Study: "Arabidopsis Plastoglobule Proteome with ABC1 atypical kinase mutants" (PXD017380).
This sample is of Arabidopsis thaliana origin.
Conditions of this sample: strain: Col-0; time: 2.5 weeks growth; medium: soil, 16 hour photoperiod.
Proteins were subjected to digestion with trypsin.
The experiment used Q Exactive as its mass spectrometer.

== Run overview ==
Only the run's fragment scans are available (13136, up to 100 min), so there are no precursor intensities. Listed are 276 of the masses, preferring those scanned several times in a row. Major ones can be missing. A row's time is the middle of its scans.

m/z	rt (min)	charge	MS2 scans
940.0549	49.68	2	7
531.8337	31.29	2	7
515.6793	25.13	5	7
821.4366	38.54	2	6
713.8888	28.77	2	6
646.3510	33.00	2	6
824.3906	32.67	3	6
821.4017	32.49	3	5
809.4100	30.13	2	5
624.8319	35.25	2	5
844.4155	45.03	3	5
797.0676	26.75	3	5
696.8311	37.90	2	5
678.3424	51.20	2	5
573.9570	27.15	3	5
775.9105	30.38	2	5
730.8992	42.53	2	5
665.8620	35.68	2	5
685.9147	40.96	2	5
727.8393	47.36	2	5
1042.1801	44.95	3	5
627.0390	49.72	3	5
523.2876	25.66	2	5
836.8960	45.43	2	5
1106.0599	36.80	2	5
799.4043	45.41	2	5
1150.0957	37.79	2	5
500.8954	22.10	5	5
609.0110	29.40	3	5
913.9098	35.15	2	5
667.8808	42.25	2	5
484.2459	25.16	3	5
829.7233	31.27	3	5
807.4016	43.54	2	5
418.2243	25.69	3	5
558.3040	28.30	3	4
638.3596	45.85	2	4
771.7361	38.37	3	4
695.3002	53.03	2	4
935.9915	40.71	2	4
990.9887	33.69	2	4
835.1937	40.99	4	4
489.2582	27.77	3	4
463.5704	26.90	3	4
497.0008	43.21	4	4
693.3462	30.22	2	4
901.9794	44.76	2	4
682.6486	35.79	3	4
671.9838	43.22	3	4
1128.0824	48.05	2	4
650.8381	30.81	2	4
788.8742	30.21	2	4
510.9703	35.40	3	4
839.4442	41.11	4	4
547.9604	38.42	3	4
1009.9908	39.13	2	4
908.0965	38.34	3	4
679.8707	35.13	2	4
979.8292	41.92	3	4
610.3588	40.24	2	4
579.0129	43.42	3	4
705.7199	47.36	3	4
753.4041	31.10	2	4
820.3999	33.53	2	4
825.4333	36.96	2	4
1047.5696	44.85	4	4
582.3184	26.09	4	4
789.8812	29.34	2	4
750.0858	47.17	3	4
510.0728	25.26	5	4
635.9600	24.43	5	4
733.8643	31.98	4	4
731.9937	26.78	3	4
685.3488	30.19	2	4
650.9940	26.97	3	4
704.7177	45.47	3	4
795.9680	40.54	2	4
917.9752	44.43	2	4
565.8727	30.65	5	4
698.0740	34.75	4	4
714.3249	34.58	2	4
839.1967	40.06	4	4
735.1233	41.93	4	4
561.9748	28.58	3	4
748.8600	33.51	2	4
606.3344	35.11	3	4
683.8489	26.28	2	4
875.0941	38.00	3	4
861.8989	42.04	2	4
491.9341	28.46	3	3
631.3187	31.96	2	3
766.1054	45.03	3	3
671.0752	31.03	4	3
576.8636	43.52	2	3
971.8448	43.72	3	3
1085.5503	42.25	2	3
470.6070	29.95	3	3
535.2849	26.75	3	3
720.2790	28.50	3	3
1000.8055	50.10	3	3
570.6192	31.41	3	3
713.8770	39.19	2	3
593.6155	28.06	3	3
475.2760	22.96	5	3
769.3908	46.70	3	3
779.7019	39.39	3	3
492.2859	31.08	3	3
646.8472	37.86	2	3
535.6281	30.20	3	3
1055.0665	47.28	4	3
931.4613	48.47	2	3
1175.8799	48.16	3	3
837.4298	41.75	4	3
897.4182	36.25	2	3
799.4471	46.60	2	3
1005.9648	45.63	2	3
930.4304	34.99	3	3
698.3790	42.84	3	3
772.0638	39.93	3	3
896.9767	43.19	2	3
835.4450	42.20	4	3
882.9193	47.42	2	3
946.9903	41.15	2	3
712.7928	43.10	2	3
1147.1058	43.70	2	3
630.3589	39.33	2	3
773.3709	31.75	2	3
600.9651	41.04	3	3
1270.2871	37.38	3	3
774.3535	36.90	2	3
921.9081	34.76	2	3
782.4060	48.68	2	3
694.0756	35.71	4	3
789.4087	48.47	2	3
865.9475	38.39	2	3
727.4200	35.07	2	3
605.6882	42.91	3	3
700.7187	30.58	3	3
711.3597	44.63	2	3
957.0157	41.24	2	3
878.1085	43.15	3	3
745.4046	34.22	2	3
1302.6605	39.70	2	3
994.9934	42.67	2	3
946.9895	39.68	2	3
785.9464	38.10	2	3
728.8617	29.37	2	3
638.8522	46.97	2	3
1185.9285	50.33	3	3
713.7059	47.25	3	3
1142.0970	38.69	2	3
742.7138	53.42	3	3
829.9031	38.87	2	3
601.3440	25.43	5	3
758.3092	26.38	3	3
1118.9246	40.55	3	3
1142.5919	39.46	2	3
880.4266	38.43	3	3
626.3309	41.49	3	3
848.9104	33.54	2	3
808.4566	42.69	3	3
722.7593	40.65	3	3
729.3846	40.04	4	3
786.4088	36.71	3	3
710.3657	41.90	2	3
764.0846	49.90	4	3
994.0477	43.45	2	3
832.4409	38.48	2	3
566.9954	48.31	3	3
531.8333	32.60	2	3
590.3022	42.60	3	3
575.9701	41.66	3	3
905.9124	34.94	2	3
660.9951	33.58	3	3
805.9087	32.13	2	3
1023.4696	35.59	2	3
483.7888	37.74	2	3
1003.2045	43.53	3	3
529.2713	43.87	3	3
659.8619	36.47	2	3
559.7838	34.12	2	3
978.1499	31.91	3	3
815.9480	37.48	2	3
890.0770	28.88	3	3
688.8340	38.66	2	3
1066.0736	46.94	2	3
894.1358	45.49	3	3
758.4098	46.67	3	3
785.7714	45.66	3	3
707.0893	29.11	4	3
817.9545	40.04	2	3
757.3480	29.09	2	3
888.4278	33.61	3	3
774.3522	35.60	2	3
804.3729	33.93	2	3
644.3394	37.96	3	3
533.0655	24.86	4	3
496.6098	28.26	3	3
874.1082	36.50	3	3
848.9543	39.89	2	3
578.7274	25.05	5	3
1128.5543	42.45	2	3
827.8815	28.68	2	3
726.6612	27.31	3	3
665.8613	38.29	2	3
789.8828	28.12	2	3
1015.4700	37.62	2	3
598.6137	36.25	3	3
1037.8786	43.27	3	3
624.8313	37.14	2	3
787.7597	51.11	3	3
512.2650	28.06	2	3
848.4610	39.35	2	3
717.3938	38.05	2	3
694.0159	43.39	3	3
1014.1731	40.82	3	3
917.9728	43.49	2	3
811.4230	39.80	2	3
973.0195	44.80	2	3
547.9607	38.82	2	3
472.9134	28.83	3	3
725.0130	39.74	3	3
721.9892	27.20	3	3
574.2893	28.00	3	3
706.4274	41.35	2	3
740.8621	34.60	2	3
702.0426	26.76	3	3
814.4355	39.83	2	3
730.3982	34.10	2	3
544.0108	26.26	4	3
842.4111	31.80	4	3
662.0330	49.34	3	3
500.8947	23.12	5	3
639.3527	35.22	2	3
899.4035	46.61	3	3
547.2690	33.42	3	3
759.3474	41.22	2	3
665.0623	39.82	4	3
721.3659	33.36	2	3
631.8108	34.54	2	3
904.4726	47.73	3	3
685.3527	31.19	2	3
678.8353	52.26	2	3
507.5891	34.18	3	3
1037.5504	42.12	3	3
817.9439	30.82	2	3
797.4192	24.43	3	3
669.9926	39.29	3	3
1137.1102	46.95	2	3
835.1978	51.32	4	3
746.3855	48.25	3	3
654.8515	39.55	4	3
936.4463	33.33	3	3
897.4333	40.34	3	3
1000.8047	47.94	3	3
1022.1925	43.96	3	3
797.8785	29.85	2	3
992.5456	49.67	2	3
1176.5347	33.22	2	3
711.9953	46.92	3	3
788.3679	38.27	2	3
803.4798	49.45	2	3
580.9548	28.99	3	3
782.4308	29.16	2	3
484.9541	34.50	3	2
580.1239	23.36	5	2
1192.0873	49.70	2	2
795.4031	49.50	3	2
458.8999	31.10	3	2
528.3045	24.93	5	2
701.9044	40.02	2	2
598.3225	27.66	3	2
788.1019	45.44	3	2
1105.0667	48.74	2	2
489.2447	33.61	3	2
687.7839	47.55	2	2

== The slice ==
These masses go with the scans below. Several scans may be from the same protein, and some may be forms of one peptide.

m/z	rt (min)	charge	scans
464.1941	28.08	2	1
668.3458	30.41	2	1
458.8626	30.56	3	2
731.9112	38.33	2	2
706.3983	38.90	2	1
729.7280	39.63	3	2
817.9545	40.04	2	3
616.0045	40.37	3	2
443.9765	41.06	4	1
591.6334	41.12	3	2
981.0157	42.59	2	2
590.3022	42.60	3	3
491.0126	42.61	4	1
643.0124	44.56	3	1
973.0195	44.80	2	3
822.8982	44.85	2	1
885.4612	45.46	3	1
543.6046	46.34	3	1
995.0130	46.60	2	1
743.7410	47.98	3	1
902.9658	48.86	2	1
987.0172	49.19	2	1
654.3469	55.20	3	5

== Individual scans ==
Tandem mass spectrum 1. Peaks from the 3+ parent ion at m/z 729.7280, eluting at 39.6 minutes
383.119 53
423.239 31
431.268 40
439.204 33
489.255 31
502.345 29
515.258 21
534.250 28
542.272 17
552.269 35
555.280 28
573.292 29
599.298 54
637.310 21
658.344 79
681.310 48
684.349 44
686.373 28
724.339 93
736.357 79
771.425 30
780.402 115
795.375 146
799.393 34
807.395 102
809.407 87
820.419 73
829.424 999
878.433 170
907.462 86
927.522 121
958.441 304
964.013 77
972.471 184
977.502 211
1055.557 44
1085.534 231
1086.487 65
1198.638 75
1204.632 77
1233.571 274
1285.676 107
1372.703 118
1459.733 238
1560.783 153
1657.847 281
Candidate: LFLGVPTSSSLLYKEEFEK (very high, 99%)
From: Ferredoxin--NADP reductase, leaf isozyme 1, chloroplastic (LFNR1, Q9FKW6)
Peak annotations: y4 (552.27), y5 (681.31), y6 (809.41), y7 (972.47), y9 (1198.64), y10 (1285.68), y11 (1372.70), y12 (1459.73), y13 (1560.78), y14 (1657.85), y14++ (829.42), y16++ (907.46), y17++ (964.01), b4 (431.27), y4-H2O (534.25), y14-H2O++ (820.42), internal PTSSSL (573.29)

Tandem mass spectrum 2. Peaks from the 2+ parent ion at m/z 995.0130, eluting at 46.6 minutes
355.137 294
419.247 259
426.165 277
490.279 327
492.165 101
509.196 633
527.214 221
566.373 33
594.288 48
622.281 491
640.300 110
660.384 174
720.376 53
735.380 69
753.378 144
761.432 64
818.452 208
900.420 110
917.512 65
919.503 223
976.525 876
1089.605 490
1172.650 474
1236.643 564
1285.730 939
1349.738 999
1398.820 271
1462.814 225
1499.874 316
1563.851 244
Candidate: [+27.9949]-DPNATIIM[+15.9949]LGTGTGIAPFR (moderate, 65%)
From: Ferredoxin--NADP reductase, leaf isozyme 1, chloroplastic (LFNR1, Q9FKW6), if the peptide is right
Peak annotations: y3 (419.25), y4 (490.28), y6 (660.38), y7 (761.43), y8 (818.45), y9 (919.50), y10 (976.53), y11 (1089.61), y12 (1236.64), y13 (1349.74), y14 (1462.81), y15 (1563.85), b4 (426.17), b5 (527.21), b6 (640.30), b7 (753.38), b8 (900.42), y12-CH4SO (1172.65), y13-CH4SO (1285.73), y14-CH4SO (1398.82), b5-H2O (509.20), b6-H2O (622.28), b7-H2O (735.38)

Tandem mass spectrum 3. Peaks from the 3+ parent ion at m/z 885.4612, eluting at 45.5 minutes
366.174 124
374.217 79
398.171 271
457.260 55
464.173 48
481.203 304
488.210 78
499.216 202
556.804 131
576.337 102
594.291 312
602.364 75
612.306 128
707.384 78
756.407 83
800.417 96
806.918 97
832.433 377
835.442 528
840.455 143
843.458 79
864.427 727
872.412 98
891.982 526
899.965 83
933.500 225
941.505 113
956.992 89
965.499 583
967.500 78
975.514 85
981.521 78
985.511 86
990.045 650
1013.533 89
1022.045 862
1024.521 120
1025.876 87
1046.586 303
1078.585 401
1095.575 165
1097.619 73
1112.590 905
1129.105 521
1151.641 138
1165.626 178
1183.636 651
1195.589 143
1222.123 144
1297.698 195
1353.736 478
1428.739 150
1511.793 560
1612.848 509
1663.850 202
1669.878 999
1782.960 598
Candidate: DPNATIIM[+15.9949]LGTGTGIAPFRSFLW[+31.9898]K (very low, 35%)
From: Ferredoxin--NADP reductase, leaf isozyme 1, chloroplastic (LFNR1, Q9FKW6), if the peptide is right
Peak annotations: y8 (1112.59), y8++ (556.80), y9 (1183.64), y11 (1353.74), y13 (1511.79), y13++ (756.41), y14 (1612.85), y14++ (806.92), y15 (1669.88), y15++ (835.44), y16 (1782.96), y16++ (891.98), y17++ (965.50), y18++ (1022.05), y19++ (1078.59), y20++ (1129.11), b4 (398.17), b5 (499.22), b6 (612.31), b8 (872.41), b9 (985.51), y8-NH3 (1095.58), y9-H2O (1165.63), y17-CH4SO++ (933.50), y17-NH3++ (956.99), y18-CH4SO++ (990.05), y18-NH3++ (1013.53), y19-CH4SO++ (1046.59), b5-H2O (481.20), b6-H2O (594.29), b7-H2O (707.38), b9-H2O (967.50), b10-H2O (1024.52)

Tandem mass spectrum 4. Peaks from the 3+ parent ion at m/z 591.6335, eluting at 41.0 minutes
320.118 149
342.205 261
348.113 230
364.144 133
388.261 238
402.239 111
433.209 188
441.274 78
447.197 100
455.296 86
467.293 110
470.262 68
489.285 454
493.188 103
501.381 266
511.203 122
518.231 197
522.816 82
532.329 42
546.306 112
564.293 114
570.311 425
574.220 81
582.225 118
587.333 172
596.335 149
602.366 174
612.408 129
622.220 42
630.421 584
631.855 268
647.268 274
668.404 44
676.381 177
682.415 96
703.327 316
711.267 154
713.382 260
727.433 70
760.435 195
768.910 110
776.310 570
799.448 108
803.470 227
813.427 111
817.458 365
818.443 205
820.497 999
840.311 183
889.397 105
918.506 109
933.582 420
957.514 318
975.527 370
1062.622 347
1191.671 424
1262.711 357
Candidate: M[+15.9949]AEYAEELW[+3.9949]ELLKK (high, 90%)
From: Ferredoxin--NADP reductase, leaf isozyme 1, chloroplastic (LFNR1, Q9FKW6)
Peak annotations: y4 (501.38), y5 (630.42), y6 (820.50), y7 (933.58), y7++ (467.29), y8 (1062.62), y9 (1191.67), y9++ (596.34), y10 (1262.71), y10++ (631.86), y11++ (713.38), y13++ (813.43), b5 (582.23), b6 (711.27), b7 (840.31), y5-H2O (612.41), y6-NH3 (803.47), y6-NH3++ (402.24), y9-H2O++ (587.33), y12-H2O++ (768.91), b6-CH4SO (647.27), b7-CH4SO (776.31), b8-CH4SO (889.40), internal ELW[+3.9949] (433.21)

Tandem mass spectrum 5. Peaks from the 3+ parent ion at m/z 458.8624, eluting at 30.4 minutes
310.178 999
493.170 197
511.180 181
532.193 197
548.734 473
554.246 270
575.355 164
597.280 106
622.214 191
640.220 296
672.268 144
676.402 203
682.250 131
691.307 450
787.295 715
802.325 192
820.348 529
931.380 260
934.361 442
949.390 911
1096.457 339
Candidate: MFFEEHEDYK (very high, 99%)
From: Ferredoxin--NADP reductase, leaf isozyme 1, chloroplastic (LFNR1, Q9FKW6)
Peak annotations: y2 (310.18), y4 (554.25), y5 (691.31), y6 (820.35), y7 (949.39), y8 (1096.46), y8++ (548.73), y7-H2O (931.38), internal EHED (511.18)

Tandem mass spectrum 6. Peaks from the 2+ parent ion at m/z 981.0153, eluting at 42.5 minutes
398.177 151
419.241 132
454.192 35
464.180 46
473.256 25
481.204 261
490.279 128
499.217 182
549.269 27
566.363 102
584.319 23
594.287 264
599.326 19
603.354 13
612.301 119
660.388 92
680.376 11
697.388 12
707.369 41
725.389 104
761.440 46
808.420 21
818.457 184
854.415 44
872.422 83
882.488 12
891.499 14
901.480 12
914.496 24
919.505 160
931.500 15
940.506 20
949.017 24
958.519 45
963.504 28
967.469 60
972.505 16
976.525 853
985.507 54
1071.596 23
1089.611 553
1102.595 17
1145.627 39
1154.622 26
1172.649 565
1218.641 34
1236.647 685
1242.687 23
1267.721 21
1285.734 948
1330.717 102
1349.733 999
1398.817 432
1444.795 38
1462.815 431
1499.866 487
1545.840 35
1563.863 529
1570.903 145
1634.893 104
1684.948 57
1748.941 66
Candidate: DPNATIIM[+15.9949]LGTGTGIAPFR (very high, 99%)
From: Ferredoxin--NADP reductase, leaf isozyme 1, chloroplastic (LFNR1, Q9FKW6)
Peak annotations: y3 (419.24), y4 (490.28), y6 (660.39), y7 (761.44), y8 (818.46), y9 (919.51), y10 (976.53), y11 (1089.61), y12 (1236.65), y13 (1349.73), y14 (1462.82), y15 (1563.86), y16 (1634.89), y17 (1748.94), b5 (499.22), b6 (612.30), b7 (725.39), b8 (872.42), b9 (985.51), y4-NH3 (473.26), y10-H2O (958.52), y11-H2O (1071.60), y12-CH4SO (1172.65), y12-H2O (1218.64), y13-CH4SO (1285.73), y14-CH4SO (1398.82), y14-H2O (1444.80), y15-CH4SO (1499.87), y15-H2O (1545.84), y16-CH4SO (1570.90), y17-CH4SO (1684.95), y18-H2O++ (914.50), b5-H2O (481.20), b6-H2O (594.29), b7-H2O (707.37), b8-CH4SO (808.42), b8-H2O (854.42), a7 (697.39), parent-CH4SO++ (949.02), parent-NH3++ (972.51)

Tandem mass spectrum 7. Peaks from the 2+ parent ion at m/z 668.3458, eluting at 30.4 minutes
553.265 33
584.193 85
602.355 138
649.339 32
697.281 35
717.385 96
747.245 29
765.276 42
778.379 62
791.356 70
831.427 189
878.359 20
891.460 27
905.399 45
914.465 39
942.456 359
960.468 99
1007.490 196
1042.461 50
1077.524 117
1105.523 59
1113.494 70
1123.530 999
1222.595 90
Candidate: LVYT[+27.9949]NDGGEIVK (high, 90%)
From: Ferredoxin--NADP reductase, leaf isozyme 1, chloroplastic (LFNR1, Q9FKW6)
Peak annotations: y6 (602.36), y7 (717.39), y8 (831.43), y9 (960.47), y10 (1123.53), y11 (1222.60), b7 (791.36), y9-H2O (942.46), y10-H2O (1105.52), y10-H2O++ (553.27)

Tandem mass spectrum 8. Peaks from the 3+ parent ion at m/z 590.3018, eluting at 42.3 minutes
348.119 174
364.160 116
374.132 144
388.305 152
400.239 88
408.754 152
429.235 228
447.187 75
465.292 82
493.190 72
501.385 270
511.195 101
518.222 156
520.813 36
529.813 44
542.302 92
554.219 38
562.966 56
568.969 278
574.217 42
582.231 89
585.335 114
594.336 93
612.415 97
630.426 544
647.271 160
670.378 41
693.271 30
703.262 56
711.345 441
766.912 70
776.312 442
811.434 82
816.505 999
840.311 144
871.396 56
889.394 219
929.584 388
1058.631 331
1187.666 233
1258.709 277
Compared with scan 4, the neutral mass is about 4.00 Da lighter. The peaks in common include that scan's b5, b7, y4 and y5. Shifted by that mass, divided by the ion's charge: that scan's y6 to 816.51, y7 to 929.58, y7++ to 465.29, y8 to 1058.63, y9 to 1187.67.
Candidate: M[+15.9949]AEYAEELWELLKK (very high, 99%)
From: Ferredoxin--NADP reductase, leaf isozyme 1, chloroplastic (LFNR1, Q9FKW6)
Peak annotations: y4 (501.39), y5 (630.43), y6 (816.51), y6++ (408.75), y7 (929.58), y7++ (465.29), y8 (1058.63), y8++ (529.81), y9 (1187.67), y9++ (594.34), y10 (1258.71), y13++ (811.43), b3 (348.12), b4 (511.20), b5 (582.23), b7 (840.31), y5-H2O (612.42), y6-NH3++ (400.24), y8-H2O++ (520.81), y9-H2O++ (585.34), y12-H2O++ (766.91), b4-CH4SO (447.19), b6-CH4SO (647.27), b7-CH4SO (776.31), b8-CH4SO (889.39), parent-CH4SO+++ (568.97), internal LWEL (542.30)

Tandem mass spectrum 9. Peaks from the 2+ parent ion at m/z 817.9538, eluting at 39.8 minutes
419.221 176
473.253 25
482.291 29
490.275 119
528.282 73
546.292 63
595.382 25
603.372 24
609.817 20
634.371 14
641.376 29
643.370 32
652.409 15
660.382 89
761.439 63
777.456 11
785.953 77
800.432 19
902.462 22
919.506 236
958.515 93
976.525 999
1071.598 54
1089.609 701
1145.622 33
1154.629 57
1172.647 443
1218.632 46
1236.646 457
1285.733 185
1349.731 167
Against scan 6, the neutral mass is about 326.12 Da lighter. Recurring here: that scan's y4, y6, y7, y9, y10, y11, y12 and y13. Moved by the same mass: that scan's b8 to 546.29 (b5 here).
Candidate: ATIIM[+15.9949]LGTGTGIAPFR (very high, 99%)
From: Ferredoxin--NADP reductase, leaf isozyme 1, chloroplastic (LFNR1, Q9FKW6)
Peak annotations: y4 (490.28), y5 (603.37), y6 (660.38), y7 (761.44), y9 (919.51), y10 (976.53), y11 (1089.61), y12 (1236.65), y13 (1349.73), b5 (546.29), b12 (1145.62), y4-NH3 (473.25), y8-H2O (800.43), y9-NH3 (902.46), y10-H2O (958.52), y11-H2O (1071.60), y12-CH4SO (1172.65), y12-H2O (1218.63), y12-H2O++ (609.82), y13-CH4SO (1285.73), b5-H2O (528.28), b6-CH4SO (595.38), b6-H2O (641.38), b7-CH4SO (652.41), parent-CH4SO++ (785.95)

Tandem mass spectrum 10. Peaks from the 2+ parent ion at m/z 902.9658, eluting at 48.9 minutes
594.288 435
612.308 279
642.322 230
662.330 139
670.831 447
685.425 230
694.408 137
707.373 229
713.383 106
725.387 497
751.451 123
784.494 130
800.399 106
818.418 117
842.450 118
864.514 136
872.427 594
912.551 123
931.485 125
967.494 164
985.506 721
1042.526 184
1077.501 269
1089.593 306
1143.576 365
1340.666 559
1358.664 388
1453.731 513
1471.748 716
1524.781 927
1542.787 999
Relative to scan 6, the neutral mass is about 156.10 Da lighter. Recurring here: that scan's b6, b7, b8 and b9.
Candidate: DPNATIIM[+15.9949]LGTGTGIAPF (very high, 98%)
From: Ferredoxin--NADP reductase, leaf isozyme 1, chloroplastic (LFNR1, Q9FKW6)
Peak annotations: b6 (612.31), b7 (725.39), b8 (872.43), b9 (985.51), b10 (1042.53), b11 (1143.58), b14 (1358.66), b15 (1471.75), b16 (1542.79), b6-H2O (594.29), b7-H2O (707.37), b9-H2O (967.49), b14-H2O (1340.67), b15-H2O (1453.73), b16-H2O (1524.78)

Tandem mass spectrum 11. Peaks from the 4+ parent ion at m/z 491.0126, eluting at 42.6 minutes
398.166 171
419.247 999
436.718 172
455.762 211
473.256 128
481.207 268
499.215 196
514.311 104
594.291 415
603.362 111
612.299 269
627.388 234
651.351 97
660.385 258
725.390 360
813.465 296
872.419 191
Same neutral mass as scan 6, in a different charge state and at about the same time. The peaks in common include that scan's b5, b6, b7, b8 and y6.
Candidate: DPNATIIM[+15.9949]LGTGTGIAPFR (high, 90%)
From: Ferredoxin--NADP reductase, leaf isozyme 1, chloroplastic (LFNR1, Q9FKW6)
Peak annotations: y5 (603.36), y6 (660.39), b4 (398.17), b5 (499.22), b6 (612.30), b7 (725.39), b8 (872.42), y4-NH3 (473.26), b5-H2O (481.21), b6-H2O (594.29)

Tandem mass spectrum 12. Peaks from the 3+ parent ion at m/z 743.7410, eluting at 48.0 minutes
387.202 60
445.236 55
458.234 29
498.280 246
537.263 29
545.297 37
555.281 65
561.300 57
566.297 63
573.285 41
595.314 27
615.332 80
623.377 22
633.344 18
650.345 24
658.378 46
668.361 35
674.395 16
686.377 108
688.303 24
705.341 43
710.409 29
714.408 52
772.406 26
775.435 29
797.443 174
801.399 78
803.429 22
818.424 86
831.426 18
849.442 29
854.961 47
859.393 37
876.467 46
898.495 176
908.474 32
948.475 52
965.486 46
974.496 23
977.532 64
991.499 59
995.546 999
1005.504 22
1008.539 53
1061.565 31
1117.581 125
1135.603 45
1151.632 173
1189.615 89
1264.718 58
Candidate: FNGLAW[+15.9949]LFLGVPTSSSLLYK (moderate, 70%)
From: Ferredoxin--NADP reductase, leaf isozyme 1, chloroplastic (LFNR1, Q9FKW6), if the peptide is right
Peak annotations: y5 (623.38), y6 (710.41), y7 (797.44), y8 (898.50), y9 (995.55), y9++ (498.28), y11 (1151.63), y12 (1264.72), b6 (705.34), b7 (818.42), b8 (965.49), b10 (1135.60), y9-H2O (977.53), y15-H2O++ (854.96), b6-NH3 (688.30), b7-NH3 (801.40), b8-NH3 (948.48), b9-NH3 (1061.57), b10-H2O (1117.58), internal LAW[+15.9949] (387.20)

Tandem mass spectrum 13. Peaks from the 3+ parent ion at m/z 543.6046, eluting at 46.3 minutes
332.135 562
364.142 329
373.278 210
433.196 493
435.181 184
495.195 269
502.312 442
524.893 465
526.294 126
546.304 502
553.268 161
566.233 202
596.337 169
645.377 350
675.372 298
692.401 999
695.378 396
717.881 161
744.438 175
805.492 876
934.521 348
Candidate: MAEYAEELW[+3.9949]ELLK (high, 85%)
From: Ferredoxin--NADP reductase, leaf isozyme 1, chloroplastic (LFNR1, Q9FKW6)
Peak annotations: y3 (373.28), y5 (692.40), y6 (805.49), y7 (934.52), b3 (332.14), b4 (495.20), b5 (566.23), y5-NH3 (675.37)

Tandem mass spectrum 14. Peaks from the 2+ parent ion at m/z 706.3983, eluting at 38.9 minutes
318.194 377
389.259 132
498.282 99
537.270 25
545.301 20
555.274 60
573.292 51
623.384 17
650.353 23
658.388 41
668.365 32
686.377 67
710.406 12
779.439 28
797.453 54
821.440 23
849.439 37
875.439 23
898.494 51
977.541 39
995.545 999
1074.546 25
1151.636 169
Candidate: FLGVPTSSSLLYK (very high, 99%)
From: Ferredoxin--NADP reductase, leaf isozyme 1, chloroplastic (LFNR1, Q9FKW6)
Peak annotations: y5 (623.38), y6 (710.41), y7 (797.45), y8 (898.49), y9 (995.55), y9++ (498.28), y11 (1151.64), y7-H2O (779.44), y9-H2O (977.54), internal PTSSSL (573.29)

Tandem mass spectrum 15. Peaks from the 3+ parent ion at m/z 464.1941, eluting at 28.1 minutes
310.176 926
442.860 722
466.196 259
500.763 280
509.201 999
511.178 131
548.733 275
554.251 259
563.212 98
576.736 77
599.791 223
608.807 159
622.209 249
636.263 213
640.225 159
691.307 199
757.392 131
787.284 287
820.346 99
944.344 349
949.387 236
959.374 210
Against scan 5, the neutral mass is about 16.00 Da heavier. Recurring here: that scan's y2, y4, y5, y6, y7 and y8++.
Candidate: M[+15.9949]FFEEHEDYK (very high, 99%)
From: Ferredoxin--NADP reductase, leaf isozyme 1, chloroplastic (LFNR1, Q9FKW6)
Peak annotations: y2 (310.18), y4 (554.25), y5 (691.31), y6 (820.35), y7 (949.39), y8++ (548.73), y7-H2O++ (466.20), b5-CH4SO (636.26), parent-CH4SO+++ (442.86), internal EHED (511.18)

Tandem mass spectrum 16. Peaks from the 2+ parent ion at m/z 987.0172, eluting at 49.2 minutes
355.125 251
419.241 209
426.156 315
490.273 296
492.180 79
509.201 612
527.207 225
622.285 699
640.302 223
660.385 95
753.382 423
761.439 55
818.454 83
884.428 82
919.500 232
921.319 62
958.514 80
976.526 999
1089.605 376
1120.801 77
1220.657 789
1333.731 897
Against scan 6, the neutral mass is about 12.00 Da heavier. Shared peaks include that scan's y3, y4, y6, y7, y8, y9, y10 and y11. Moved by the same mass: scan 6's b8 to 884.43.
Candidate: [+27.9949]-DPNATIIMLGTGTGIAPFR (high, 90%)
From: Ferredoxin--NADP reductase, leaf isozyme 1, chloroplastic (LFNR1, Q9FKW6)
Peak annotations: y3 (419.24), y4 (490.27), y6 (660.39), y7 (761.44), y8 (818.45), y9 (919.50), y10 (976.53), y11 (1089.61), y12 (1220.66), y13 (1333.73), b3 (355.13), b4 (426.16), b5 (527.21), b6 (640.30), b7 (753.38), b8 (884.43), y10-H2O (958.51), b5-H2O (509.20), b6-H2O (622.29)

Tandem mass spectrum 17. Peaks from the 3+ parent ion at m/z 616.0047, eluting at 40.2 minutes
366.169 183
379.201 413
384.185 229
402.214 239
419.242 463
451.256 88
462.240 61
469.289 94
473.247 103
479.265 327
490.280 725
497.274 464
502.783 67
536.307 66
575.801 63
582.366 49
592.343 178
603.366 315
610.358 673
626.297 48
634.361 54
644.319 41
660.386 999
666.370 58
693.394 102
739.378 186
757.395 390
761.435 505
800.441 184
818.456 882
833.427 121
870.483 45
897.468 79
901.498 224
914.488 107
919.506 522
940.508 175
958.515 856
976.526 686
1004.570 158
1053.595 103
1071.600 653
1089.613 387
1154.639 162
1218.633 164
Relative to scan 6, the neutral mass is about 115.02 Da lighter. Recurring here: scan 6's y3, y4, y6, y7, y8, y9, y10 and y11. Shifted by that mass: that scan's b6 to 497.27 (b5 here), b7 to 610.36 (b6 here), b8 to 757.40 (b7 here), b9 to 870.48 (b8 here).
Candidate: PNATIIM[+15.9949]LGTGTGIAPFR (very high, 99%)
From: Ferredoxin--NADP reductase, leaf isozyme 1, chloroplastic (LFNR1, Q9FKW6)
Peak annotations: y3 (419.24), y4 (490.28), y5 (603.37), y6 (660.39), y7 (761.44), y8 (818.46), y9 (919.51), y10 (976.53), y11 (1089.61), b5 (497.27), b6 (610.36), b7 (757.40), b8 (870.48), y3-NH3 (402.21), y8-H2O (800.44), y9-H2O (901.50), y9-H2O++ (451.26), y10-H2O (958.52), y11-H2O (1071.60), y11-H2O++ (536.31), y12-H2O (1218.63), y13-H2O++ (666.37), b5-H2O (479.27), b6-H2O (592.34), b7-CH4SO (693.39), b7-H2O (739.38), a6 (582.37)

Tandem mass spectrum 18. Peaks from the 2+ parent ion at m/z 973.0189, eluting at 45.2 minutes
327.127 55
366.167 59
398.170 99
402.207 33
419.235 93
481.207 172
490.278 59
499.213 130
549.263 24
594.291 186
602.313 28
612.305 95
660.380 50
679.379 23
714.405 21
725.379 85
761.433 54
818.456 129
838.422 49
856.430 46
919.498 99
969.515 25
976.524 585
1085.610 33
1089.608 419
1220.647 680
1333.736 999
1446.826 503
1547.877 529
Compared with scan 6, this peptide measures about 15.99 Da lighter. Shared peaks include that scan's y3, y4, y6, y7, y8, y9, y10 and y11. Moved by the same mass: scan 6's b8 to 856.43, b9 to 969.52, y12 to 1220.65, y13 to 1333.74, y14 to 1446.83.
Candidate: DPNATIIMLGTGTGIAPFR (very high, 99%)
From: Ferredoxin--NADP reductase, leaf isozyme 1, chloroplastic (LFNR1, Q9FKW6)
Peak annotations: y3 (419.24), y4 (490.28), y6 (660.38), y7 (761.43), y8 (818.46), y9 (919.50), y10 (976.52), y11 (1089.61), y12 (1220.65), y13 (1333.74), y14 (1446.83), y15 (1547.88), b3 (327.13), b4 (398.17), b5 (499.21), b6 (612.31), b7 (725.38), b8 (856.43), b9 (969.52), y3-NH3 (402.21), y12-NH3++ (602.31), b5-H2O (481.21), b6-H2O (594.29), b8-H2O (838.42)

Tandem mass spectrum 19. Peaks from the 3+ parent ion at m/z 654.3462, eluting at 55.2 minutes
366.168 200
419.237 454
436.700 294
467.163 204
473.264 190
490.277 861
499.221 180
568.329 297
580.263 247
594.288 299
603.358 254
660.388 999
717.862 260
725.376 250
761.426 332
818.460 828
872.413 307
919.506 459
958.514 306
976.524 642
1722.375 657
Same neutral mass as scan 6, at another charge, but 13 min later. Recurring here: that scan's b8, y3, y4, y6, y7, y8, y9 and y10.
Candidate: DPNATIIM[+15.9949]LGTGTGIAPFR (very high, 99%)
From: Ferredoxin--NADP reductase, leaf isozyme 1, chloroplastic (LFNR1, Q9FKW6)
Peak annotations: y3 (419.24), y4 (490.28), y5 (603.36), y6 (660.39), y7 (761.43), y8 (818.46), y9 (919.51), y10 (976.52), b5 (499.22), b7 (725.38), b8 (872.41), y10-H2O (958.51), b6-H2O (594.29)

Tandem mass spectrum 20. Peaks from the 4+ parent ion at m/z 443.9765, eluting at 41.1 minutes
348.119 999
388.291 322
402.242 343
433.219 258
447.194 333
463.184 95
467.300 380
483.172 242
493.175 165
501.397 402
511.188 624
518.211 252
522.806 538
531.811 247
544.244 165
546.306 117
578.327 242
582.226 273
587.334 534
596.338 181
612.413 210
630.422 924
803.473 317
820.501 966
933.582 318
Same neutral mass as scan 4, at another charge and at about the same time. Shared peaks include scan 4's b5, y5, y6, y7, y7++ and y9++.
Candidate: M[+15.9949]AEYAEELW[+3.9949]ELLKK (high, 90%)
From: Ferredoxin--NADP reductase, leaf isozyme 1, chloroplastic (LFNR1, Q9FKW6)
Peak annotations: y3 (388.29), y5 (630.42), y6 (820.50), y7 (933.58), y7++ (467.30), y8++ (531.81), y9++ (596.34), b3 (348.12), b4 (511.19), b5 (582.23), y5-H2O (612.41), y6-NH3 (803.47), y6-NH3++ (402.24), y8-H2O++ (522.81), y9-H2O++ (587.33), b4-H2O (493.18)

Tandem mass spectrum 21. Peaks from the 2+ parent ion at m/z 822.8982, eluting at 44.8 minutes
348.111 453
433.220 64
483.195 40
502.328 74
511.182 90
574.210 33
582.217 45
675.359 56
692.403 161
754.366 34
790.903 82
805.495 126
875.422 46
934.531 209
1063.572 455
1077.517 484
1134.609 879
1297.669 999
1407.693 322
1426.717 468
Against scan 13, the neutral mass is about 15.99 Da heavier. Recurring here: scan 13's y5, y6 and y7. Moved by the same mass: that scan's b4 to 511.18, b5 to 582.22.
Candidate: M[+15.9949]AEYAEELW[+3.9949]ELLK (high, 90%)
From: Ferredoxin--NADP reductase, leaf isozyme 1, chloroplastic (LFNR1, Q9FKW6)
Peak annotations: y4 (502.33), y5 (692.40), y6 (805.50), y7 (934.53), y8 (1063.57), y9 (1134.61), y10 (1297.67), y11 (1426.72), b4 (511.18), b5 (582.22), a4 (483.20), parent-CH4SO++ (790.90)

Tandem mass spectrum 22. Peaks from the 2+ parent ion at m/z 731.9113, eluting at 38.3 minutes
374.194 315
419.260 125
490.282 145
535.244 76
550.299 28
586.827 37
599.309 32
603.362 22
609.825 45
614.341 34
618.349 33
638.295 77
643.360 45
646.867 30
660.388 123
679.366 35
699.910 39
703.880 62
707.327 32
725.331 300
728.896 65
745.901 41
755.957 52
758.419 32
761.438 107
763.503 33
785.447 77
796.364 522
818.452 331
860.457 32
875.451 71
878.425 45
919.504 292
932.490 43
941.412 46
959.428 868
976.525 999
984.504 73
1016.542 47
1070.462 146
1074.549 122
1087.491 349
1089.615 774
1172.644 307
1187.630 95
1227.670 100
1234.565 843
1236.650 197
Compared with scan 9, the neutral mass is about 172.09 Da lighter. The peaks in common include scan 9's y4, y5, y6, y7, y9, y10, y11 and y12.
Candidate: IIM[+15.9949]LGTGTGIAPFR (very high, 99%)
From: Ferredoxin--NADP reductase, leaf isozyme 1, chloroplastic (LFNR1, Q9FKW6)
Peak annotations: y4 (490.28), y5 (603.36), y6 (660.39), y7 (761.44), y8 (818.45), y9 (919.50), y10 (976.53), y11 (1089.62), y12 (1236.65), b9 (860.46), y6-NH3 (643.36), y12-CH4SO (1172.64), y12-H2O++ (609.83), parent-CH4SO++ (699.91)

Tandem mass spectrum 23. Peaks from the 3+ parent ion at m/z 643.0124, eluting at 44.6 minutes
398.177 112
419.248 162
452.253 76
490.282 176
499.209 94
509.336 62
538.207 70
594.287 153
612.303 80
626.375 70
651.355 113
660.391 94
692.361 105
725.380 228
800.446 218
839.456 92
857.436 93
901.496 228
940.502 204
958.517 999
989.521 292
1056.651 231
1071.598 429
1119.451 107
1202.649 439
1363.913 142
Compared with scan 18, the neutral mass is about 18.01 Da lighter. The peaks in common include that scan's b4, b5, b6, b7, y4 and y6. Shifted by that mass: scan 18's y8 to 800.45, y9 to 901.50, y10 to 958.52, y11 to 1071.60, y12 to 1202.65.
Candidate: DPNATIIMLGTGT[-18.0106]GIAPFR (moderate, 80%); else DPNATIIMLGT[-18.0106]GTGIAPFR (very low, 5%)
The site of the modification is ambiguous.
From: Ferredoxin--NADP reductase, leaf isozyme 1, chloroplastic (LFNR1, Q9FKW6)
Peak annotations (first sequence): y3 (419.25), y4 (490.28), y6 (660.39), y8 (800.45), y9 (901.50), y10 (958.52), y11 (1071.60), y12 (1202.65), b4 (398.18), b5 (499.21), b6 (612.30), b7 (725.38), y10-H2O (940.50), b6-H2O (594.29)

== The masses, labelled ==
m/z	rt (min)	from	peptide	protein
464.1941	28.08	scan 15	M[+15.9949]FFEEHEDYK	LFNR1
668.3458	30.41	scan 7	LVYT[+27.9949]NDGGEIVK	LFNR1
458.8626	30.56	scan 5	MFFEEHEDYK	LFNR1
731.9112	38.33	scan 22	IIM[+15.9949]LGTGTGIAPFR	LFNR1
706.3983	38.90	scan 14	FLGVPTSSSLLYK	LFNR1
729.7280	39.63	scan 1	LFLGVPTSSSLLYKEEFEK	LFNR1
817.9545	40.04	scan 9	ATIIM[+15.9949]LGTGTGIAPFR	LFNR1
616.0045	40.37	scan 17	PNATIIM[+15.9949]LGTGTGIAPFR	LFNR1
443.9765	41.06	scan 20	M[+15.9949]AEYAEELW[+3.9949]ELLKK	LFNR1
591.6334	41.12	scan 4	M[+15.9949]AEYAEELW[+3.9949]ELLKK	LFNR1
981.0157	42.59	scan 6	DPNATIIM[+15.9949]LGTGTGIAPFR	LFNR1
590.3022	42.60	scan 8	M[+15.9949]AEYAEELWELLKK	LFNR1
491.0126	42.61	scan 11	DPNATIIM[+15.9949]LGTGTGIAPFR	LFNR1
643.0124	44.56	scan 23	DPNATIIMLGTGT[-18.0106]GIAPFR (site uncertain)	LFNR1
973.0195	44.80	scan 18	DPNATIIMLGTGTGIAPFR	LFNR1
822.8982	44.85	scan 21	M[+15.9949]AEYAEELW[+3.9949]ELLK	LFNR1
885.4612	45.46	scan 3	DPNATIIM[+15.9949]LGTGTGIAPFRSFLW[+31.9898]K (only a guess)	LFNR1, if the peptide is right
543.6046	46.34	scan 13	MAEYAEELW[+3.9949]ELLK	LFNR1
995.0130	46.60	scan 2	[+27.9949]-DPNATIIM[+15.9949]LGTGTGIAPFR (uncertain)	LFNR1, if the peptide is right
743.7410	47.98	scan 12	FNGLAW[+15.9949]LFLGVPTSSSLLYK (uncertain)	LFNR1, if the peptide is right
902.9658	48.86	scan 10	DPNATIIM[+15.9949]LGTGTGIAPF	LFNR1
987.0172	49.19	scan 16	[+27.9949]-DPNATIIMLGTGTGIAPFR	LFNR1
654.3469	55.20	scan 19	DPNATIIM[+15.9949]LGTGTGIAPFR	LFNR1

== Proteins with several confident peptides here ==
- Scans 1, 4, 5, 6, 7, 8, 9, 10, 11, 13, 14, 15, 16, 17, 18, 19, 20, 21, 22 and 23: 11 peptides of Ferredoxin--NADP reductase, leaf isozyme 1, chloroplastic (LFNR1, Q9FKW6). These scans cover residues 164-175, 206-224, 230-239, 246-264 and 297-310 of its 360 residues. Scans 2, 3 and 12 may belong here too.